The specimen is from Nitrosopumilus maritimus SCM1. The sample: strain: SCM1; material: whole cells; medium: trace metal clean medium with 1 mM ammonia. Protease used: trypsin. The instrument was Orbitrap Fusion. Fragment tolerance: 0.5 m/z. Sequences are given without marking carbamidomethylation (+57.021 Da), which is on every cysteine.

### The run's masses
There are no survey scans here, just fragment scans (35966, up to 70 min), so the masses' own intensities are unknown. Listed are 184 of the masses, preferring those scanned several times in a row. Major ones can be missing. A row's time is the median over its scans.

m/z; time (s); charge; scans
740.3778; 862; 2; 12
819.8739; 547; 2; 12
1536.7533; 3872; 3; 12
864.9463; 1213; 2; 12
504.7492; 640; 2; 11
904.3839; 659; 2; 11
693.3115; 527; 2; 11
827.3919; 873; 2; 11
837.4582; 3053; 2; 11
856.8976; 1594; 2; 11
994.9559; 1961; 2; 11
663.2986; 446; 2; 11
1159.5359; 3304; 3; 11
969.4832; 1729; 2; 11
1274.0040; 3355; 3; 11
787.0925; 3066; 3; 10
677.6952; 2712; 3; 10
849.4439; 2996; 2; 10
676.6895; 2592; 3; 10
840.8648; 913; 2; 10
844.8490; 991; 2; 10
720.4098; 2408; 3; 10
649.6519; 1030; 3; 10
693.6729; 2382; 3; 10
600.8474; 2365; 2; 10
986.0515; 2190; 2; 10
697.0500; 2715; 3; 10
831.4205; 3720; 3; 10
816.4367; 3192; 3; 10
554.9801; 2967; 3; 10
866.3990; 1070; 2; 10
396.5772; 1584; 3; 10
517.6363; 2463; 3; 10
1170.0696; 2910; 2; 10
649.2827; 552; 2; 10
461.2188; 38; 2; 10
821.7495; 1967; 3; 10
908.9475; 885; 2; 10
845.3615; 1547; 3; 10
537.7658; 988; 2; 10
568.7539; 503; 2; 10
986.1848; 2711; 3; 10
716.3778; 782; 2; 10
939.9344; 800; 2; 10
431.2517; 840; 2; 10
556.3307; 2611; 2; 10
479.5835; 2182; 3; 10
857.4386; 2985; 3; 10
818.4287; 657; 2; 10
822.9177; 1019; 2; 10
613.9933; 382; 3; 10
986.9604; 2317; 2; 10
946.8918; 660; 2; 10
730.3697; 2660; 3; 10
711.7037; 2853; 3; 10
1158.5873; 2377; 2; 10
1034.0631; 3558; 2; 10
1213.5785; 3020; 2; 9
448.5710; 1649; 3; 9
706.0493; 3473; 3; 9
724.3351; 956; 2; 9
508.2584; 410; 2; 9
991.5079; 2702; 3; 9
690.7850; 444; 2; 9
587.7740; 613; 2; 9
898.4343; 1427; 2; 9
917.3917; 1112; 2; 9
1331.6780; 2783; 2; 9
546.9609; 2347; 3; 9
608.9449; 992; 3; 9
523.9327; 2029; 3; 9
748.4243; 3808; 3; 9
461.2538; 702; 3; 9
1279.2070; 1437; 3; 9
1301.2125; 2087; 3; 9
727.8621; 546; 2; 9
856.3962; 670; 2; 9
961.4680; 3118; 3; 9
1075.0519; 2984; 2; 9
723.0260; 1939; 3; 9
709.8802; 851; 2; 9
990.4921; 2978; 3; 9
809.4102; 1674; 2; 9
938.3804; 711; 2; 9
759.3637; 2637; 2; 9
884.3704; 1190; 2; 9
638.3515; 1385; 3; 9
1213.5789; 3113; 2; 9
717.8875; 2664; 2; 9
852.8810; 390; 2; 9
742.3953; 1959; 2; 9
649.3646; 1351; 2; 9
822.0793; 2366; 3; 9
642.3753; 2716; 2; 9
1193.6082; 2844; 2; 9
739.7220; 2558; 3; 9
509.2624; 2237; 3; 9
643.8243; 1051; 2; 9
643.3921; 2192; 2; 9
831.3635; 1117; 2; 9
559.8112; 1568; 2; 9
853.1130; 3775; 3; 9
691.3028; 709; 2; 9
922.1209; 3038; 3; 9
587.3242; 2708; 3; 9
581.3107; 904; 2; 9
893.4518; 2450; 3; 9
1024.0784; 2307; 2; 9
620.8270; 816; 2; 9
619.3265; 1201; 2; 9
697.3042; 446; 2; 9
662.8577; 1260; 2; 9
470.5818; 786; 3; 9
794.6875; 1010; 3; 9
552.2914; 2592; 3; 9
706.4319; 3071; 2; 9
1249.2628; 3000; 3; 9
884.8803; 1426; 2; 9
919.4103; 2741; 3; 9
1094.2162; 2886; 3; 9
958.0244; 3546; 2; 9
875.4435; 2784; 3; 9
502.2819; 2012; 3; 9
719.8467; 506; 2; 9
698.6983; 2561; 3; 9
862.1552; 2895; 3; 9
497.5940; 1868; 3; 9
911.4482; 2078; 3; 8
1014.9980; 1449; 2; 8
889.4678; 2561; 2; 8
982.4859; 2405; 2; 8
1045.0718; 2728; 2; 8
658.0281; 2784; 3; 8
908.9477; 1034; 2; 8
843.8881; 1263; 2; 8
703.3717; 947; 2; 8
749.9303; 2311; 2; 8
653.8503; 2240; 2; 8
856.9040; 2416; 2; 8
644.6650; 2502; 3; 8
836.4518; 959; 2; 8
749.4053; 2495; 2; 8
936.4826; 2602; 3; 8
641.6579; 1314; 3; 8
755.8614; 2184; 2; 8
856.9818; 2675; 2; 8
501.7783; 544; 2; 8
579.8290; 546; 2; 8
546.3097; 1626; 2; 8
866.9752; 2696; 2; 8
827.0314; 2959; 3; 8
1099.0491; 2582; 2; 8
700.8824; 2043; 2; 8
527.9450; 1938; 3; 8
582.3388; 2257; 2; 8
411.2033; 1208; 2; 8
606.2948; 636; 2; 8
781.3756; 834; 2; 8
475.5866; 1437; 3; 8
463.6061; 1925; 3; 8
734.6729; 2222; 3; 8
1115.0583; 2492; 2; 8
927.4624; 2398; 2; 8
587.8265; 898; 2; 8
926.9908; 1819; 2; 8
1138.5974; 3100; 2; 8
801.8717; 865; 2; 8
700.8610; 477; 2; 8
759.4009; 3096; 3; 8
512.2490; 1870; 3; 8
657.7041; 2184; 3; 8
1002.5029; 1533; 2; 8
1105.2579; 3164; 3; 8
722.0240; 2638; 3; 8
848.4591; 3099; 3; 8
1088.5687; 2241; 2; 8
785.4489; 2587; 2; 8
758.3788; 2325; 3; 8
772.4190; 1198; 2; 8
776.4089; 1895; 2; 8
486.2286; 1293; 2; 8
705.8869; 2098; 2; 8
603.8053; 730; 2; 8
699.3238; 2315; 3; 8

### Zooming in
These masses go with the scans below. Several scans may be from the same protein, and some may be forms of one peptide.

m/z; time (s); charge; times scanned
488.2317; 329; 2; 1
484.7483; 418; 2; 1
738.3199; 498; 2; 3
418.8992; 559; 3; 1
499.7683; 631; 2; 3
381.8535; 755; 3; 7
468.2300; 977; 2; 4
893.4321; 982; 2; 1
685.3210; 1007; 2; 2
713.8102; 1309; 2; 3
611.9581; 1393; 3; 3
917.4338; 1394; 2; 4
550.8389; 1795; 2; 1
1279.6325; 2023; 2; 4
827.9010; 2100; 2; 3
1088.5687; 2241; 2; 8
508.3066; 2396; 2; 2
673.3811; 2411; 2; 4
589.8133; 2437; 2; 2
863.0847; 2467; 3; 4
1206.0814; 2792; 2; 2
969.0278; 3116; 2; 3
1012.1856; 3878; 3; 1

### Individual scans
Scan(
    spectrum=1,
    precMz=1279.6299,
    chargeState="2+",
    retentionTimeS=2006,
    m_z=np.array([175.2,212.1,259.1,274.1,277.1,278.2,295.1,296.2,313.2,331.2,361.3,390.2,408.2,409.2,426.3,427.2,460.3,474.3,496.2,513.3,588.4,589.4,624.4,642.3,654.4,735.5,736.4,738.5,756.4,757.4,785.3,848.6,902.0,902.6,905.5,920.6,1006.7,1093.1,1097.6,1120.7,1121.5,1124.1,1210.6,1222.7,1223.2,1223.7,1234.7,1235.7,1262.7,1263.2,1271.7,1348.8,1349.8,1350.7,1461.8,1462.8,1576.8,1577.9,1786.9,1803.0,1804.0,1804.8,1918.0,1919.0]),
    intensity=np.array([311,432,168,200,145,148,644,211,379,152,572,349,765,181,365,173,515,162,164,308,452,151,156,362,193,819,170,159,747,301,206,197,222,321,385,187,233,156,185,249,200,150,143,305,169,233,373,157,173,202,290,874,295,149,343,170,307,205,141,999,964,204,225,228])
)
Candidate: NPTLSQDPEDINNNTGIFQVSVR (secure)
Explained peaks: 175.2 [y1]; 274.1 [y2]; 361.3 [y3]; 460.3 [y4]; 588.4 [y5]; 735.5 [y6]; 848.6 [y7]; 905.5 [y8]; 1006.7 [y9]; 1120.7 [y10]; 1234.7 [y11]; 1348.8 [y12]; 1461.8 [y13]; 1576.8 [y14]; 1803.0 [y16]; 902.0 [y16++]; 1918.0 [y17]; 1222.7 [y22++]; 212.1 [b2]; 313.2 [b3]; 426.3 [b4]; 513.3 [b5]; 756.4 [b7]; 1097.6 [b10]; 1210.6 [b11]; 295.1 [b3-H2O]; 408.2 [b4-H2O]; 496.2 [b5-NH3]; 624.4 [b6-NH3]; 738.5 [b7-H2O]; 589.4 [y5 M+1]; 736.4 [y6 M+1]; 757.4 [b7 M+1]; 1121.5 [y10 M+1]; 1235.7 [y11 M+1]; 1349.8 [y12 M+1]; 1462.8 [y13 M+1]; 1577.9 [y14 M+1]; 1804.0 [y16 M+1]; 1919.0 [y17 M+1]

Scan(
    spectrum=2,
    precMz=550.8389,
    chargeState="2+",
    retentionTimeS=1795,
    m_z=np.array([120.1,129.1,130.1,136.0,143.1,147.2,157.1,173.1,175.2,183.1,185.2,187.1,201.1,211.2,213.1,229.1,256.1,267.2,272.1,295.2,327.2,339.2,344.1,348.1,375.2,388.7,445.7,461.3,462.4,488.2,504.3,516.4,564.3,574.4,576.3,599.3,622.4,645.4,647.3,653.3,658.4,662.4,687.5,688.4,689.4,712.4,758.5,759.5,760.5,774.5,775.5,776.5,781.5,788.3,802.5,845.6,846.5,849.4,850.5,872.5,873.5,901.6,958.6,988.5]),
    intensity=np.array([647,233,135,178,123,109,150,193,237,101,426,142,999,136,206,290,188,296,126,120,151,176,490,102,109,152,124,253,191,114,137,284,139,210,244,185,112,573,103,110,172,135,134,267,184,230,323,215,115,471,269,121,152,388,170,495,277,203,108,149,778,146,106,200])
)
Candidate: AAIASIILNSK (secure)
Explained peaks: 147.2 [y1]; 348.1 [y3]; 461.3 [y4]; 574.4 [y5]; 687.5 [y6]; 344.1 [y6++]; 774.5 [y7]; 845.6 [y8]; 958.6 [y9]; 143.1 [b2]; 256.1 [b3]; 327.2 [b4]; 622.4 [b7-H2O]; 775.5 [y7 M+1]; 846.5 [y8 M+1]

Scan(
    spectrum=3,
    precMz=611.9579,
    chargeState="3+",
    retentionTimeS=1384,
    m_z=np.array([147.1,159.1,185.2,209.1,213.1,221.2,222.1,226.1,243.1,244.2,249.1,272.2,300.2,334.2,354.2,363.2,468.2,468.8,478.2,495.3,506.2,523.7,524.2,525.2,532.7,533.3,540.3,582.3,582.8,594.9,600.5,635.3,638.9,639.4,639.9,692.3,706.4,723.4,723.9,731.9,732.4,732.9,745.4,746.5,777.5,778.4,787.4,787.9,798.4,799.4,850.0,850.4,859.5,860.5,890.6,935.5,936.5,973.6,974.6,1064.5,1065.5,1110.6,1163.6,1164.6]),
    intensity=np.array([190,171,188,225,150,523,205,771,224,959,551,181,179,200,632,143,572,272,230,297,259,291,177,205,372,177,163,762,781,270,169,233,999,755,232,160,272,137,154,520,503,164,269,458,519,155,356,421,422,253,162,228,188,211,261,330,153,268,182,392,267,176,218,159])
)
Candidate: ENQWLVEHYNNYPK (secure)
Explained peaks: 147.1 [y1]; 635.3 [y5]; 798.4 [y6]; 935.5 [y7]; 468.2 [y7++]; 1064.5 [y8]; 532.7 [y8++]; 1163.6 [y9]; 582.3 [y9++]; 638.9 [y10++]; 731.9 [y11++]; 600.5 [b9++]; 354.2 [b3-H2O]; 540.3 [b4-H2O]; 226.1 [b2-H2O or y2-H2O]; 244.2 [y2 or b2]; 159.1 [imm. W]; 799.4 [y6 M+1]; 936.5 [y7 M+1]; 1065.5 [y8 M+1]; 1164.6 [y9 M+1]

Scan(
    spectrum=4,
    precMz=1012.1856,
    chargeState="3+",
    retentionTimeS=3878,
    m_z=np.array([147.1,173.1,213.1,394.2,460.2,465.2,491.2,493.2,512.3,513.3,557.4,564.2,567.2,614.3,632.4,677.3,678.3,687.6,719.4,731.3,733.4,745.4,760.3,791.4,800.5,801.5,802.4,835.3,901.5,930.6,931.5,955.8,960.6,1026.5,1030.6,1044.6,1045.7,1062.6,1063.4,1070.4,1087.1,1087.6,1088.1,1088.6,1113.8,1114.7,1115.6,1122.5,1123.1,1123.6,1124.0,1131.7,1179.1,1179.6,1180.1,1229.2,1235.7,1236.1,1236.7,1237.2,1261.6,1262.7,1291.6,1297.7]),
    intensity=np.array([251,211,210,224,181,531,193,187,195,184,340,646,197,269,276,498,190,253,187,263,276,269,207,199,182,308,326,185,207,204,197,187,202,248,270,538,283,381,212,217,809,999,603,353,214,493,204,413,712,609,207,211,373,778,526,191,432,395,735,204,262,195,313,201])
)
Candidate: ADYDVIIAGGGLAGTITAQAISHYTNQNAK at M+1 (probable)
Explained peaks: 147.1 [y1]; 460.2 [y4]; 1062.6 [y9]; 1087.1 [y22++]; 1123.1 [y23++]; 1179.1 [y24++]; 1235.7 [y25++]; 465.2 [b4]; 564.2 [b5]; 677.3 [b6]; 1180.1 [b24++]; 1113.8 [y23-H2O++]; 678.3 [b6 M+1]

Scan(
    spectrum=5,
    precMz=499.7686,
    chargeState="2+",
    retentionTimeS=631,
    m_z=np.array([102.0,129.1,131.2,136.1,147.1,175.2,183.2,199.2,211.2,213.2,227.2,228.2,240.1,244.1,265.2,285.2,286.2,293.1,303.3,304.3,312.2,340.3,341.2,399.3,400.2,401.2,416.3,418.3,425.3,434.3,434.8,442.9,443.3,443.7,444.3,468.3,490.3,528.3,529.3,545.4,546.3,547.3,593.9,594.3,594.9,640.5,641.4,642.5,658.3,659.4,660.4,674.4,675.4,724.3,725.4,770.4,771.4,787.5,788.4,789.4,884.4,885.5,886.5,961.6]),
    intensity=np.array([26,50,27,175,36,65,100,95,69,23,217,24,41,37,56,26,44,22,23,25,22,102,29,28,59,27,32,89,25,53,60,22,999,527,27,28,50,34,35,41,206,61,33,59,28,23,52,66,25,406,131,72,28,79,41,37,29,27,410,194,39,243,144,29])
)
Candidate: LPEIQNER (secure)
Explained peaks: 175.2 [y1]; 304.3 [y2]; 418.3 [y3]; 546.3 [y4]; 659.4 [y5]; 788.4 [y6]; 885.5 [y7]; 443.3 [y7++]; 211.2 [b2]; 340.3 [b3]; 286.2 [y2-H2O]; 400.2 [y3-H2O]; 528.3 [y4-H2O]; 529.3 [y4-NH3]; 641.4 [y5-H2O]; 770.4 [y6-H2O]; 183.2 [a2]; 312.2 [a3]; 425.3 [a4]; 547.3 [y4 M+1]; 660.4 [y5 M+1]; 789.4 [y6 M+1]; 886.5 [y7 M+1]

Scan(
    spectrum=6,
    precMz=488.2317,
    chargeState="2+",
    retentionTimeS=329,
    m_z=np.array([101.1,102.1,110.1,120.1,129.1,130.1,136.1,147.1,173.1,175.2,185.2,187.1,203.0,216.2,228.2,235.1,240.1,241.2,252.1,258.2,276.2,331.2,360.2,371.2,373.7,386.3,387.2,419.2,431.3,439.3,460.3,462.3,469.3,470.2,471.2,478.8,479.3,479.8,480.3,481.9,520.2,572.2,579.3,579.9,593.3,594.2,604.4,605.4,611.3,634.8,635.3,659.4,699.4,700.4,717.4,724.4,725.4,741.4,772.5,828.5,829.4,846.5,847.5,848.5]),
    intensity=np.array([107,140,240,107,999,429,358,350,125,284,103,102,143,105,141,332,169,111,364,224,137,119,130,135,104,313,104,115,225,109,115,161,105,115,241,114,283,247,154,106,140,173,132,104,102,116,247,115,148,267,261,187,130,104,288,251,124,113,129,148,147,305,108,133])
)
Candidate: NHLGDYEK (secure)
Explained peaks: 147.1 [y1]; 276.2 [y2]; 439.3 [y3]; 611.3 [y5]; 724.4 [y6]; 431.3 [y7++]; 252.1 [b2]; 129.1 [y1-H2O]; 258.2 [y2-H2O]; 235.1 [b2-NH3]; 520.2 [b5-NH3]; 479.3 [precursor-H2O++]; 110.1 [imm. H]; 136.1 [imm. Y]; 725.4 [y6 M+1]

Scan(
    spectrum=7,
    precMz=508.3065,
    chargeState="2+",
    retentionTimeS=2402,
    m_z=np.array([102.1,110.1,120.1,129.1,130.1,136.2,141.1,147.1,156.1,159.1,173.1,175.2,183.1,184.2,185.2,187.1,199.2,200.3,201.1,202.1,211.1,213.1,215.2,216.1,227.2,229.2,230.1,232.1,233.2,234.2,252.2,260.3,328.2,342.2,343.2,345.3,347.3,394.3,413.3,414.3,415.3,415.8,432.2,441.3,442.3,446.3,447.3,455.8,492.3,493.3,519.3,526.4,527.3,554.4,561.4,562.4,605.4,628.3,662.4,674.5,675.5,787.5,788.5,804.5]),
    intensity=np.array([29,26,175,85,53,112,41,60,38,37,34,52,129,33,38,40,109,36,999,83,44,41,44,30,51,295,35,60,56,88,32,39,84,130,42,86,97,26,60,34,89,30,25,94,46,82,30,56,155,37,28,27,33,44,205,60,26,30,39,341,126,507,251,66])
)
Candidate: DILIDVLSK (secure)
Explained peaks: 147.1 [y1]; 234.2 [y2]; 347.3 [y3]; 446.3 [y4]; 561.4 [y5]; 674.5 [y6]; 787.5 [y7]; 394.3 [y7++]; 229.2 [b2]; 342.2 [b3]; 129.1 [y1-H2O]; 211.1 [b2-H2O]; 201.1 [a2]; 447.3 [y4 M+1]; 562.4 [y5 M+1]; 675.5 [y6 M+1]; 788.5 [y7 M+1]

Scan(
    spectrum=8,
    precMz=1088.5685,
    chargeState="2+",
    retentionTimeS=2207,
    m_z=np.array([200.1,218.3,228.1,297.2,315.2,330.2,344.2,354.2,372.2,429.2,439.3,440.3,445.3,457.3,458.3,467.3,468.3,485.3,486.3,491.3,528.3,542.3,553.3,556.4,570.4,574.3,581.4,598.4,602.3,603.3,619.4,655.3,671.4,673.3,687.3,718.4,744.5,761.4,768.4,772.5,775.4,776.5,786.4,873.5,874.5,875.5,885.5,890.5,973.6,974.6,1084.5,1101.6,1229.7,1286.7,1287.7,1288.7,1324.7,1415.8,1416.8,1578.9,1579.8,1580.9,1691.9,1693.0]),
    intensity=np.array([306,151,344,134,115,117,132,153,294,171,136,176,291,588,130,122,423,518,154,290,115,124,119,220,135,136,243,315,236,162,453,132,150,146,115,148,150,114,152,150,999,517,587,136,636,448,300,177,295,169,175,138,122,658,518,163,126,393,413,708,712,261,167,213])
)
Candidate: NLSGLIYEGQQVVGVQGTDAK (secure)
Explained peaks: 218.3 [y2]; 491.3 [y5]; 619.4 [y6]; 718.4 [y7]; 775.4 [y8]; 874.5 [y9]; 973.6 [y10]; 1101.6 [y11]; 1229.7 [y12]; 1286.7 [y13]; 1415.8 [y14]; 1578.9 [y15]; 1691.9 [y16]; 228.1 [b2]; 315.2 [b3]; 372.2 [b4]; 485.3 [b5]; 598.4 [b6]; 761.4 [b7]; 890.5 [b8]; 602.3 [y6-NH3]; 1084.5 [y11-NH3]; 542.3 [y11-H2O++]; 297.2 [b3-H2O]; 354.2 [b4-H2O]; 467.3 [b5-H2O]; 468.3 [b5-NH3]; 581.4 [b6-NH3]; 744.5 [b7-NH3]; 873.5 [b8-NH3]; 200.1 [a2]; 344.2 [a4]; 457.3 [a5]; 570.4 [a6]; 486.3 [b5 M+1]; 776.5 [y8 M+1]; 875.5 [y9 M+1]; 974.6 [y10 M+1]; 1287.7 [y13 M+1]; 1416.8 [y14 M+1]; 1579.8 [y15 M+1]; 1693.0 [y16 M+1]

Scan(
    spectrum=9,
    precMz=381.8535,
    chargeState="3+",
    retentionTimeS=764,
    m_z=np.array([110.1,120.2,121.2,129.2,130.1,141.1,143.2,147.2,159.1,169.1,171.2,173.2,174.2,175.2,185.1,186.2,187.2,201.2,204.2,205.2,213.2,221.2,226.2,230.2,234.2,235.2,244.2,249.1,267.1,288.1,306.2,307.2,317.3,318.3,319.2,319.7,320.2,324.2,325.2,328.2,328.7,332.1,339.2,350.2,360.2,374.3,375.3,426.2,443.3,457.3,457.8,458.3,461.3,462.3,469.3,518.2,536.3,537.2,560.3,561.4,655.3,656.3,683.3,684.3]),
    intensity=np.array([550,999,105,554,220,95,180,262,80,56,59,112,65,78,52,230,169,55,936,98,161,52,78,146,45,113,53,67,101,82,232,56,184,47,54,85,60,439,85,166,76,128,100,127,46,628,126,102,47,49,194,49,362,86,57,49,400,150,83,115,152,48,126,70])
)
Candidate: GEHPDFSGLGK (secure)
Explained peaks: 147.2 [y1]; 204.2 [y2]; 317.3 [y3]; 374.3 [y4]; 461.3 [y5]; 324.2 [b3]; 536.3 [b5]; 683.3 [b6]; 129.2 [y1-H2O]; 186.2 [y2-H2O]; 443.3 [y5-H2O]; 169.1 [b2-H2O]; 306.2 [b3-H2O]; 518.2 [b5-H2O]; 110.1 [imm. H]; 120.2 [imm. F]; 375.3 [y4 M+1]; 462.3 [y5 M+1]; 537.2 [b5 M+1]; 684.3 [b6 M+1]

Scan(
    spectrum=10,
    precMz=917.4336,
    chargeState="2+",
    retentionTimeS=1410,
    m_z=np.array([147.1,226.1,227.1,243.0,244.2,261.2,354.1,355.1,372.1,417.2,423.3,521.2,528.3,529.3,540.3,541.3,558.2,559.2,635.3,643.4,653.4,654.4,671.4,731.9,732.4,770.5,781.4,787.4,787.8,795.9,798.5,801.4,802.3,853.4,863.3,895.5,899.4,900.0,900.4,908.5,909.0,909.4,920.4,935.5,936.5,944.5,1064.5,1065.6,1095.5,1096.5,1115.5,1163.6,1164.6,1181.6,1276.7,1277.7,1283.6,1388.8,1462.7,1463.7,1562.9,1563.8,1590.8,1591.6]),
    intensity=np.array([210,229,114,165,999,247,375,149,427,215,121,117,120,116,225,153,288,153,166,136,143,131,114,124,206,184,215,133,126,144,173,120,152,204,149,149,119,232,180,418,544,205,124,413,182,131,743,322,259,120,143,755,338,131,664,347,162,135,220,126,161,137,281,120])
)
The same neutral mass as scan 3, in a different charge state and at about the same time. Shared peaks include that scan's y1, y5, y6, y7, y8, y9 and y11++.
Candidate: ENQWLVEHYNNYPK (secure)
Explained peaks: 147.1 [y1]; 244.2 [y2]; 521.2 [y4]; 635.3 [y5]; 798.5 [y6]; 935.5 [y7]; 1064.5 [y8]; 1163.6 [y9]; 1276.7 [y10]; 1462.7 [y11]; 731.9 [y11++]; 1590.8 [y12]; 372.1 [b3]; 558.2 [b4]; 671.4 [b5]; 770.5 [b6]; 899.4 [b7]; 781.4 [y6-NH3]; 226.1 [b2-H2O]; 354.1 [b3-H2O]; 540.3 [b4-H2O]; 653.4 [b5-H2O]; 1181.6 [b9-H2O]; 643.4 [a5]; 795.9 [y12++ or b12++]; 908.5 [precursor-H2O++]; 936.5 [y7 M+1]; 1065.6 [y8 M+1]; 1164.6 [y9 M+1]; 1277.7 [y10 M+1]; 1463.7 [y11 M+1]

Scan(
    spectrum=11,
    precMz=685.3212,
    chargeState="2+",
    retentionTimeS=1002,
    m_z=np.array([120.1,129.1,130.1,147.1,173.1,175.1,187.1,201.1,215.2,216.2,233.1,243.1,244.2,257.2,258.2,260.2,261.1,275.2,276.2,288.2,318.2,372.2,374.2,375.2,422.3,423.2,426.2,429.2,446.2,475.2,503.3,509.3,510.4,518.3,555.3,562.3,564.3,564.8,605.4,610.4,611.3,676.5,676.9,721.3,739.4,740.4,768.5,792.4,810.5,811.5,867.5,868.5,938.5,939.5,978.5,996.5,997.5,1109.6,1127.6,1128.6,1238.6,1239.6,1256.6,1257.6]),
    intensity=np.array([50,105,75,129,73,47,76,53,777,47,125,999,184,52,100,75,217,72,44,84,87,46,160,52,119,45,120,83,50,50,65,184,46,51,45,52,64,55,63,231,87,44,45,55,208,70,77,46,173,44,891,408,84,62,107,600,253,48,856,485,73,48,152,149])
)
Candidate: IEMEGAETSFQK (secure)
Explained peaks: 147.1 [y1]; 275.2 [y2]; 422.3 [y3]; 509.3 [y4]; 610.4 [y5]; 739.4 [y6]; 810.5 [y7]; 867.5 [y8]; 996.5 [y9]; 1127.6 [y10]; 564.3 [y10++]; 1256.6 [y11]; 243.1 [b2]; 374.2 [b3]; 503.3 [b4]; 129.1 [y1-H2O]; 257.2 [y2-H2O]; 258.2 [y2-NH3]; 721.3 [y6-H2O]; 792.4 [y7-H2O]; 978.5 [y9-H2O]; 1109.6 [y10-H2O]; 1238.6 [y11-H2O]; 215.2 [a2]; 475.2 [a4]; 676.5 [precursor-H2O++]; 120.1 [imm. F]; 375.2 [b3 M+1]; 423.2 [y3 M+1]; 510.4 [y4 M+1]; 611.3 [y5 M+1]; 740.4 [y6 M+1]; 811.5 [y7 M+1]; 868.5 [y8 M+1]; 997.5 [y9 M+1]; 1128.6 [y10 M+1]; 1257.6 [y11 M+1]

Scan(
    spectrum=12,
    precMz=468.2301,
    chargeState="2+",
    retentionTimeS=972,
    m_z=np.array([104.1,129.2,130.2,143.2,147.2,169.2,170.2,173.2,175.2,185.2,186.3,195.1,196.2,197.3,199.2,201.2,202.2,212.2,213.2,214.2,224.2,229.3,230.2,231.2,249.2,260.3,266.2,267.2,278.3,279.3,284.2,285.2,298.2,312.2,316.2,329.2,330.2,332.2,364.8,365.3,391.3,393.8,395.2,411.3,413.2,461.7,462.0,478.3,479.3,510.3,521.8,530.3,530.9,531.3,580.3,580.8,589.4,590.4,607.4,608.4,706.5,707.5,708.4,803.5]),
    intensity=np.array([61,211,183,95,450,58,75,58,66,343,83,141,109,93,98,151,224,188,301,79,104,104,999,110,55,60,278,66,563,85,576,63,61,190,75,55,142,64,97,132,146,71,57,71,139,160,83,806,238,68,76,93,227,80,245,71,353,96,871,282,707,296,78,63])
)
Candidate: DNVESLMK (secure)
Explained peaks: 147.2 [y1]; 278.3 [y2]; 391.3 [y3]; 478.3 [y4]; 607.4 [y5]; 706.5 [y6]; 230.2 [b2]; 329.2 [b3]; 129.2 [y1-H2O]; 260.3 [y2-H2O]; 803.5 [y7-NH3]; 212.2 [b2-H2O]; 213.2 [b2-NH3]; 312.2 [b3-NH3]; 202.2 [a2]; 104.1 [imm. M]; 479.3 [y4 M+1]; 608.4 [y5 M+1]; 707.5 [y6 M+1]

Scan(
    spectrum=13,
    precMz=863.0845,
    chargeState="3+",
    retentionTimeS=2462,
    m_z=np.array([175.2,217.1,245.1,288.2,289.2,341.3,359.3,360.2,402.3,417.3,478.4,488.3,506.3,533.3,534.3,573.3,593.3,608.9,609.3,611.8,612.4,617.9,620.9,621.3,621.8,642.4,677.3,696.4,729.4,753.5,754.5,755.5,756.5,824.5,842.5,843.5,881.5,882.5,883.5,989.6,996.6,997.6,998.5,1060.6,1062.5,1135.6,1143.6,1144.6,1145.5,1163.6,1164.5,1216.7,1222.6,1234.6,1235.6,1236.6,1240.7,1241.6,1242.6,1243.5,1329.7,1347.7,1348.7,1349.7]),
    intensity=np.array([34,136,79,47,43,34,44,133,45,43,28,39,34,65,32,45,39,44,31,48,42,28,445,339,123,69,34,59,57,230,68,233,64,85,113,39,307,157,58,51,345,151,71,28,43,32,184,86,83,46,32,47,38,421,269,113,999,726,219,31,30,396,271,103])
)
Candidate: GVMAFSPDKETAIPFDGAGYMLNR (secure)
Explained peaks: 175.2 [y1]; 402.3 [y3]; 533.3 [y4]; 696.4 [y5]; 753.5 [y6]; 824.5 [y7]; 881.5 [y8]; 996.6 [y9]; 1143.6 [y10]; 1240.7 [y11]; 620.9 [y11++]; 677.3 [y12++]; 288.2 [b3]; 359.3 [b4]; 506.3 [b5]; 593.3 [b6]; 1062.5 [b10]; 1163.6 [b11]; 1234.6 [b12]; 617.9 [b12++]; 1347.7 [b13]; 1222.6 [y11-H2O]; 341.3 [b4-H2O]; 488.3 [b5-H2O]; 608.9 [b12-H2O++]; 1329.7 [b13-H2O]; 1135.6 [a11]; 997.6 [y9 M+1]; 1144.6 [y10 M+1]; 1164.5 [b11 M+1]; 1235.6 [b12 M+1]; 1241.6 [y11 M+1]; 1348.7 [b13 M+1]

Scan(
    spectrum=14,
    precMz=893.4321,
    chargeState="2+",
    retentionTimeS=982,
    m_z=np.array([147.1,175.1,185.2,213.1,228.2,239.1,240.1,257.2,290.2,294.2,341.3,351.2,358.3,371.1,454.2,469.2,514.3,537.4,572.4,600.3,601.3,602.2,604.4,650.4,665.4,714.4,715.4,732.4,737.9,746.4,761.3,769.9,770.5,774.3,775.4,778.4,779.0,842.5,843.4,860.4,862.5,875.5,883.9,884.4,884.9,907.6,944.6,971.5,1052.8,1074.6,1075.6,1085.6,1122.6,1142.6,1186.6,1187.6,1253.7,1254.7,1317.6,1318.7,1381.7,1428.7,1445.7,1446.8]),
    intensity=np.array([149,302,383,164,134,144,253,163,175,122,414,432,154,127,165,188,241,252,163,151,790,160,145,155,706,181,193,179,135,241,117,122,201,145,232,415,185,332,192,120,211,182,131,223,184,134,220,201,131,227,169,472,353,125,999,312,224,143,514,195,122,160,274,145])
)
Candidate: LVQQMTNEQISYGM(+15.99)K (secure)
Explained peaks: 147.1 [y1]; 294.2 [y2]; 351.2 [y3]; 514.3 [y4]; 601.3 [y5]; 714.4 [y6]; 842.5 [y7]; 971.5 [y8]; 1085.6 [y9]; 1186.6 [y10]; 1317.6 [y11]; 1445.7 [y12]; 213.1 [b2]; 341.3 [b3]; 469.2 [b4]; 600.3 [b5]; 944.6 [b8]; 1428.7 [y12-NH3]; 778.4 [y13-H2O++]; 185.2 [a2]; 572.4 [a5]; 884.4 [precursor-H2O++]; 602.2 [y5 M+1]; 843.4 [y7 M+1]; 1187.6 [y10 M+1]; 1318.7 [y11 M+1]; 1446.8 [y12 M+1]

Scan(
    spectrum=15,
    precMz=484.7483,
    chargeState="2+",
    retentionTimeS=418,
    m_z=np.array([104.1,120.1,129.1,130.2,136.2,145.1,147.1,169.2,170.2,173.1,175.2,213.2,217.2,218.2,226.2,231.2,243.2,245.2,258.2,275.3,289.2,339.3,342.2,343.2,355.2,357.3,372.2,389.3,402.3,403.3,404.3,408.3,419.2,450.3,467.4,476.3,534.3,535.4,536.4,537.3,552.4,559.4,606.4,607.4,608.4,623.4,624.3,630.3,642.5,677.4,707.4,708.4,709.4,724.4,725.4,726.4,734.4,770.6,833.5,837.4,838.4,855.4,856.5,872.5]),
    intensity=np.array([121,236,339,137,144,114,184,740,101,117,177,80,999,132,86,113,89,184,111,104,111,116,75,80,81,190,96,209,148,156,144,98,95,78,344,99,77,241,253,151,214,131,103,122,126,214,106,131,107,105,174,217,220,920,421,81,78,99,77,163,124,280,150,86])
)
Candidate: IMTAYNQK (secure)
Explained peaks: 147.1 [y1]; 275.3 [y2]; 389.3 [y3]; 552.4 [y4]; 623.4 [y5]; 724.4 [y6]; 855.4 [y7]; 245.2 [b2]; 129.1 [y1-H2O]; 258.2 [y2-NH3]; 372.2 [y3-NH3]; 534.3 [y4-H2O]; 606.4 [y5-NH3]; 707.4 [y6-NH3]; 837.4 [y7-H2O]; 677.4 [b6-NH3]; 217.2 [a2]; 104.1 [imm. M]; 136.2 [imm. Y]; 624.3 [y5 M+1]; 725.4 [y6 M+1]; 856.5 [y7 M+1]

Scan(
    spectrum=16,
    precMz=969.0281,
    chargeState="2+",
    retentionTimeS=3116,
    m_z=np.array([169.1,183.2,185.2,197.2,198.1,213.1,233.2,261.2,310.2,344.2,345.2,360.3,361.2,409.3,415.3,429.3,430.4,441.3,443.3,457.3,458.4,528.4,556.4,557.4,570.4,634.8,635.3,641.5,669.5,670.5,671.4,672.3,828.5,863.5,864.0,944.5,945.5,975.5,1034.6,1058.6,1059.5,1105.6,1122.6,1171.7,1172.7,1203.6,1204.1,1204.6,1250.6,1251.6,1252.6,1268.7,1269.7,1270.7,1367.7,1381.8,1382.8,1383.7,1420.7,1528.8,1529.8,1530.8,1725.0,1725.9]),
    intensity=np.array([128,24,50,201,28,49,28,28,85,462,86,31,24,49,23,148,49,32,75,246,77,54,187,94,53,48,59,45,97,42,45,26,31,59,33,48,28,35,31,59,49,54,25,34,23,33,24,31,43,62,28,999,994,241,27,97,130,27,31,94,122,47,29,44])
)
Candidate: VLPVFIPINGSETEFFK (secure)
Explained peaks: 441.3 [y3]; 570.4 [y4]; 671.4 [y5]; 944.5 [y8]; 1058.6 [y9]; 1171.7 [y10]; 1268.7 [y11]; 634.8 [y11++]; 1381.8 [y12]; 1528.8 [y13]; 1725.0 [y15]; 213.1 [b2]; 310.2 [b3]; 409.3 [b4]; 556.4 [b5]; 669.5 [b6]; 1367.7 [b13]; 1250.6 [y11-H2O]; 1251.6 [y11-NH3]; 185.2 [a2]; 528.4 [a5]; 641.5 [a6]; 670.5 [b6 M+1]; 945.5 [y8 M+1]; 1059.5 [y9 M+1]; 1172.7 [y10 M+1]; 1252.6 [y11-NH3 M+1]; 1269.7 [y11 M+1]

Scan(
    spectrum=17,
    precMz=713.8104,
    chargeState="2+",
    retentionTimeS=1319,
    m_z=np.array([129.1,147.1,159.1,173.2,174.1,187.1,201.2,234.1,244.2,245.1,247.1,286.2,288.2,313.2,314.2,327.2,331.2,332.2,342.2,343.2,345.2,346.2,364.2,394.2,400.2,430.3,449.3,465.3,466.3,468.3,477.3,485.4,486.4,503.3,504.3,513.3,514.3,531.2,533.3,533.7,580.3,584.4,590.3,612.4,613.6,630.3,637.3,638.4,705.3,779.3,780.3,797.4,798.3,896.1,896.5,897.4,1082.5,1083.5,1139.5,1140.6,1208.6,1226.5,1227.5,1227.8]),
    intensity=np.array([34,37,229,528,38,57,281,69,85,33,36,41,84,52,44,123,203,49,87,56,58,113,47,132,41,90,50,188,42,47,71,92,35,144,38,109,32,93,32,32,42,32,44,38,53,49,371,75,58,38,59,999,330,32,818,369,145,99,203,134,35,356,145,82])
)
Candidate: SLSGWVCGDACSK (secure)
Explained peaks: 147.1 [y1]; 234.1 [y2]; 394.2 [y3]; 465.3 [y4]; 580.3 [y5]; 637.3 [y6]; 797.4 [y7]; 896.5 [y8]; 1082.5 [y9]; 1139.5 [y10]; 1226.5 [y11]; 201.2 [b2]; 288.2 [b3]; 345.2 [b4]; 531.2 [b5]; 630.3 [b6]; 129.1 [y1-H2O]; 779.3 [y7-H2O]; 780.3 [y7-NH3]; 1208.6 [y11-H2O]; 327.2 [b4-H2O]; 513.3 [b5-H2O]; 612.4 [b6-H2O]; 173.2 [a2]; 503.3 [a5]; 159.1 [imm. W]; 466.3 [y4 M+1]; 638.4 [y6 M+1]; 798.3 [y7 M+1]; 897.4 [y8 M+1]; 1083.5 [y9 M+1]; 1140.6 [y10 M+1]; 1227.5 [y11 M+1]

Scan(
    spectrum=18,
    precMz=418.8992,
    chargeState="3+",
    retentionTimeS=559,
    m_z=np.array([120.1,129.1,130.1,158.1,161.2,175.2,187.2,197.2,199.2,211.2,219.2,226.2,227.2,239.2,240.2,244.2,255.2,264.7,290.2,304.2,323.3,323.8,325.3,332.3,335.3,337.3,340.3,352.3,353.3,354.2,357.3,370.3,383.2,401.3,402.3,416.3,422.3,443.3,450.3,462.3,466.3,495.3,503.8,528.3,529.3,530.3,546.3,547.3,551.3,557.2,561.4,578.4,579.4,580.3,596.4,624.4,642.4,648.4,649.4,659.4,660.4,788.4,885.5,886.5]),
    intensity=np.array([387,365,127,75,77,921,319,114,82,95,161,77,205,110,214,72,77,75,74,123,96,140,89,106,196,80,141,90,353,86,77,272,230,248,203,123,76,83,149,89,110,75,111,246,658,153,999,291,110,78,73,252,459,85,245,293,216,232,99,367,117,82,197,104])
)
Compared with scan 5, the neutral mass is about 256.15 Da heavier. Recurring here: that scan's y1, y2, y4, y5, y6, y7 and y7++. Shifted by that mass: that scan's b3 to 596.4 (b5 here).
Candidate: QKLPEIQNER (secure)
Explained peaks: 175.2 [y1]; 304.2 [y2]; 546.3 [y4]; 659.4 [y5]; 788.4 [y6]; 885.5 [y7]; 443.3 [y7++]; 129.1 [b2++]; 370.3 [b3]; 596.4 [b5]; 158.1 [y1-NH3]; 401.3 [y3-NH3]; 528.3 [y4-H2O]; 529.3 [y4-NH3]; 642.4 [y5-NH3]; 240.2 [b2-NH3]; 352.3 [b3-H2O]; 353.3 [b3-NH3]; 450.3 [b4-NH3]; 578.4 [b5-H2O]; 354.2 [b3-NH3 M+1]; 530.3 [y4-NH3 M+1]; 547.3 [y4 M+1]; 660.4 [y5 M+1]; 886.5 [y7 M+1]

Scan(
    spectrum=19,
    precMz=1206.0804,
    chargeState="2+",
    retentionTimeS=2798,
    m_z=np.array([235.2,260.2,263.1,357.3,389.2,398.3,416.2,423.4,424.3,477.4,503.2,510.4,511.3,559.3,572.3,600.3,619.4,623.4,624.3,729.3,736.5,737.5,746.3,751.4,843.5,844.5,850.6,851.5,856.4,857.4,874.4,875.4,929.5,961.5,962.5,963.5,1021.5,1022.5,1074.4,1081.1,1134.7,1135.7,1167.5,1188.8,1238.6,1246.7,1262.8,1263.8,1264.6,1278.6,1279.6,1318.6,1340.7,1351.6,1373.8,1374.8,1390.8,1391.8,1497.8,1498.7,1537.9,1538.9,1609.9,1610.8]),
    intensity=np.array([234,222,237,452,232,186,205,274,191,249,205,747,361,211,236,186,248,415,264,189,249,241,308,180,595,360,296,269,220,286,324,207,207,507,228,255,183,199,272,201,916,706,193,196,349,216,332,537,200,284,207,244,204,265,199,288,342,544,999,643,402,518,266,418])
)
Candidate: DSGDQDQQFQQGNLNLLSYLK (secure)
Explained peaks: 423.4 [y3]; 510.4 [y4]; 623.4 [y5]; 736.5 [y6]; 850.6 [y7]; 963.5 [y8]; 1134.7 [y10]; 1262.8 [y11]; 1390.8 [y12]; 1537.9 [y13]; 503.2 [b5]; 746.3 [b7]; 874.4 [b8]; 1021.5 [b9]; 1373.8 [y12-NH3]; 357.3 [b4-H2O]; 600.3 [b6-H2O]; 729.3 [b7-NH3]; 856.4 [b8-H2O]; 857.4 [b8-NH3]; 260.2 [y2 or b3]; 875.4 [b8 M+1]; 1135.7 [y10 M+1]

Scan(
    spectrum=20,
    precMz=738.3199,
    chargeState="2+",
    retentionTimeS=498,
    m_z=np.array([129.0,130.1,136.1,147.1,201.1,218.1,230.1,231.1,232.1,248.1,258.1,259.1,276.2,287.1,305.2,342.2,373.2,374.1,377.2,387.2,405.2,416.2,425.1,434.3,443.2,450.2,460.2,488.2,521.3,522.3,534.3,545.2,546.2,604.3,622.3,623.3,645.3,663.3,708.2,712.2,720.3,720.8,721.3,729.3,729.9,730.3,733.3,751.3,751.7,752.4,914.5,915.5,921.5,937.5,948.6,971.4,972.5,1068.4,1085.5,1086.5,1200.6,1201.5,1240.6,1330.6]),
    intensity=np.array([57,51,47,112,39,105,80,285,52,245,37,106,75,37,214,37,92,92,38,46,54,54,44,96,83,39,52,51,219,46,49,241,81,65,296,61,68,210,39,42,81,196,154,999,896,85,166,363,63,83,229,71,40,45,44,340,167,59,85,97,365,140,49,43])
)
Candidate: QFDNGYETSESAK (secure)
Explained peaks: 147.1 [y1]; 218.1 [y2]; 305.2 [y3]; 434.3 [y4]; 521.3 [y5]; 622.3 [y6]; 751.3 [y7]; 914.5 [y8]; 971.4 [y9]; 1085.5 [y10]; 1200.6 [y11]; 276.2 [b2]; 129.0 [y1-H2O]; 201.1 [y2-NH3]; 287.1 [y3-H2O]; 416.2 [y4-H2O]; 604.3 [y6-H2O]; 733.3 [y7-H2O]; 1068.4 [y10-NH3]; 1330.6 [y12-NH3]; 258.1 [b2-H2O]; 259.1 [b2-NH3]; 373.2 [b3-H2O]; 374.1 [b3-NH3]; 488.2 [b4-NH3]; 545.2 [b5-NH3]; 937.5 [b8-H2O]; 1240.6 [b11-H2O]; 248.1 [a2]; 729.3 [precursor-H2O++]; 136.1 [imm. Y]; 522.3 [y5 M+1]; 546.2 [b5-NH3 M+1]; 623.3 [y6 M+1]; 915.5 [y8 M+1]; 972.5 [y9 M+1]; 1201.5 [y11 M+1]

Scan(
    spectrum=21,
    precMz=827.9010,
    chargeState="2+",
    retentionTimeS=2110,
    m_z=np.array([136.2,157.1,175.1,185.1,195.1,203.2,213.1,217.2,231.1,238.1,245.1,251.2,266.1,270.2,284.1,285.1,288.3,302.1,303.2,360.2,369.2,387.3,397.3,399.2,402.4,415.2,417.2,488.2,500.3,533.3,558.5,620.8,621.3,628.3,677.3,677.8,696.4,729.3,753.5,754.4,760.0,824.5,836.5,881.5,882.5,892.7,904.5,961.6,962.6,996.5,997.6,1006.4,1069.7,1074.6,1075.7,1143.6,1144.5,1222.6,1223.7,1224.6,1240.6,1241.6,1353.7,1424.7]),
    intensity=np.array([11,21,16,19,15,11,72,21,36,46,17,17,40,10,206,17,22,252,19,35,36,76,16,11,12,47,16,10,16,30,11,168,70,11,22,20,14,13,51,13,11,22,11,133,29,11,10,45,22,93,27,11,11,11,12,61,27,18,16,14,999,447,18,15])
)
Against scan 13, this peptide measures about 932.44 Da lighter. The peaks in common include that scan's y6, y7, y8, y9, y10, y11, y11++ and y12++. Moved by the same mass: scan 13's b11 to 231.1 (b2 here), b12 to 302.1 (b3 here), b13 to 415.2 (b4 here).
Candidate: ETAIPFDGAGYMLNR (secure)
Explained peaks: 175.1 [y1]; 533.3 [y4]; 696.4 [y5]; 753.5 [y6]; 824.5 [y7]; 881.5 [y8]; 996.5 [y9]; 1143.6 [y10]; 1240.6 [y11]; 620.8 [y11++]; 677.3 [y12++]; 231.1 [b2]; 302.1 [b3]; 415.2 [b4]; 157.1 [y1-H2O]; 213.1 [b2-H2O]; 284.1 [b3-H2O]; 387.3 [a4]; 136.2 [imm. Y]; 754.4 [y6 M+1]; 882.5 [y8 M+1]; 997.6 [y9 M+1]; 1144.5 [y10 M+1]; 1241.6 [y11 M+1]

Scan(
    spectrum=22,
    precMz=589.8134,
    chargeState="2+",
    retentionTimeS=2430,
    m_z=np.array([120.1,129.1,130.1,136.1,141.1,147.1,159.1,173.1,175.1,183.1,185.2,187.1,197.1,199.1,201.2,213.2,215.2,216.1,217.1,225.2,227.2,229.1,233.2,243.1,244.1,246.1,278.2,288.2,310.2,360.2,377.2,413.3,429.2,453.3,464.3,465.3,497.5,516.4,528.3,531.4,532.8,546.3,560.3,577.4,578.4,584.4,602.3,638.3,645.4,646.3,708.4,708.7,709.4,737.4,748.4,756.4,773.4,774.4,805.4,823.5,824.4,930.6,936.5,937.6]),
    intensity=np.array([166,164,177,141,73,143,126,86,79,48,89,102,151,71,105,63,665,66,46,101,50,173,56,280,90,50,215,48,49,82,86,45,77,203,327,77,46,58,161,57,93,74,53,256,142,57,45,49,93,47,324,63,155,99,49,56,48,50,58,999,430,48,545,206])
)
Candidate: ELIDMISVMK (secure)
Explained peaks: 147.1 [y1]; 278.2 [y2]; 377.2 [y3]; 464.3 [y4]; 577.4 [y5]; 708.4 [y6]; 823.5 [y7]; 936.5 [y8]; 243.1 [b2]; 602.3 [b5]; 129.1 [y1-H2O]; 130.1 [y1-NH3]; 360.2 [y3-NH3]; 560.3 [y5-NH3]; 805.4 [y7-H2O]; 225.2 [b2-H2O]; 453.3 [b4-H2O]; 584.4 [b5-H2O]; 215.2 [a2]; 774.4 [a7]; 465.3 [y4 M+1]; 824.4 [y7 M+1]; 937.6 [y8 M+1]

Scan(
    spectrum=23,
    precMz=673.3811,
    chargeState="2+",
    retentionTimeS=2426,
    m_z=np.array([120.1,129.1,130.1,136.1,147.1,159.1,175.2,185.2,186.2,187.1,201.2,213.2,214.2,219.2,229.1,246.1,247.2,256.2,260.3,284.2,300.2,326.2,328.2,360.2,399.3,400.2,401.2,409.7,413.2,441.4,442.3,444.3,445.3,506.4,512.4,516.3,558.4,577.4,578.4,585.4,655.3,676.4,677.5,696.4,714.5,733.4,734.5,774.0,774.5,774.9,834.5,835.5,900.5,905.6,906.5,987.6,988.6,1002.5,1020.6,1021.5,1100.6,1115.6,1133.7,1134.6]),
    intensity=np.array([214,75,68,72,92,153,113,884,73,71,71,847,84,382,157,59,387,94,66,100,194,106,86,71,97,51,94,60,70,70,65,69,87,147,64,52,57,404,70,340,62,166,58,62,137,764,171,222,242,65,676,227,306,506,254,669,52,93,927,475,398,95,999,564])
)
Candidate: LVIDATGVASMLR (secure)
Explained peaks: 175.2 [y1]; 506.4 [y4]; 577.4 [y5]; 676.4 [y6]; 733.4 [y7]; 834.5 [y8]; 905.6 [y9]; 1020.6 [y10]; 1133.7 [y11]; 213.2 [b2]; 326.2 [b3]; 441.4 [b4]; 512.4 [b5]; 401.2 [y3-H2O]; 444.3 [y9-H2O++]; 1002.5 [y10-H2O]; 1115.6 [y11-H2O]; 558.4 [y11-H2O++]; 185.2 [a2]; 413.2 [a4]; 578.4 [y5 M+1]; 677.5 [y6 M+1]; 734.5 [y7 M+1]; 835.5 [y8 M+1]; 906.5 [y9 M+1]; 1021.5 [y10 M+1]; 1134.6 [y11 M+1]

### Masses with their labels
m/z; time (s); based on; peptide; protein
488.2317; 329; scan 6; NHLGDYEK; NACHT domain-containing protein (A9A4R4)
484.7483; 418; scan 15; IMTAYNQK; NACHT domain-containing protein (A9A4R4)
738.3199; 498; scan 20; QFDNGYETSESAK; NACHT domain-containing protein (A9A4R4)
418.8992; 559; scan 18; QKLPEIQNER; Geranylgeranyl reductase (A9A4V6)
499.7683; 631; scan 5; LPEIQNER; Geranylgeranyl reductase (A9A4V6)
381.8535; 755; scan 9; GEHPDFSGLGK; Geranylgeranyl reductase (A9A4V6)
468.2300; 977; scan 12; DNVESLMK; Geranylgeranyl reductase (A9A4V6)
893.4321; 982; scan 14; LVQQMTNEQISYGM(+15.99)K; Geranylgeranyl reductase (A9A4V6)
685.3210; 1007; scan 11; IEMEGAETSFQK; NACHT domain-containing protein (A9A4R4)
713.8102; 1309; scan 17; SLSGWVCGDACSK; Geranylgeranyl reductase (A9A4V6)
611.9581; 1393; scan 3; ENQWLVEHYNNYPK; Geranylgeranyl reductase (A9A4V6)
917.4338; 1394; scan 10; ENQWLVEHYNNYPK; Geranylgeranyl reductase (A9A4V6)
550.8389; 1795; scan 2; AAIASIILNSK; NACHT domain-containing protein (A9A4R4)
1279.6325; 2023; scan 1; NPTLSQDPEDINNNTGIFQVSVR; Geranylgeranyl reductase (A9A4V6)
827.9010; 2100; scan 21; ETAIPFDGAGYMLNR; Geranylgeranyl reductase (A9A4V6)
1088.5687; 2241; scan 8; NLSGLIYEGQQVVGVQGTDAK; Geranylgeranyl reductase (A9A4V6)
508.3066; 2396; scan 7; DILIDVLSK; NACHT domain-containing protein (A9A4R4)
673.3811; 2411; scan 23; LVIDATGVASMLR; Geranylgeranyl reductase (A9A4V6)
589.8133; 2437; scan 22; ELIDMISVMK; NACHT domain-containing protein (A9A4R4)
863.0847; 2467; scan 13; GVMAFSPDKETAIPFDGAGYMLNR; Geranylgeranyl reductase (A9A4V6)
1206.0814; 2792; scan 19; DSGDQDQQFQQGNLNLLSYLK; NACHT domain-containing protein (A9A4R4)
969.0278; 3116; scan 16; VLPVFIPINGSETEFFK; NACHT domain-containing protein (A9A4R4)
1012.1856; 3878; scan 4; ADYDVIIAGGGLAGTITAQAISHYTNQNAK at M+1; Geranylgeranyl reductase (A9A4V6)

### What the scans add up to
- Scans 1, 3, 4, 5, 8, 9, 10, 12, 13, 14, 17, 18, 21 and 23: 13 peptides of Geranylgeranyl reductase (Nmar_1514, A9A4V6). These scans cover residues 2-31, 47-59, 84-117, 130-150, 161-173, 262-269, 280-302, 383-397, 411-421 and 444-457 of its 485 residues.
- Scans 2, 6, 7, 11, 15, 16, 19, 20 and 22: 9 peptides of NACHT domain-containing protein (Nmar_1472, A9A4R4). These scans cover residues 52-60, 109-128, 158-178, 247-263, 546-556, 578-598 and 612-621 of its 821 residues.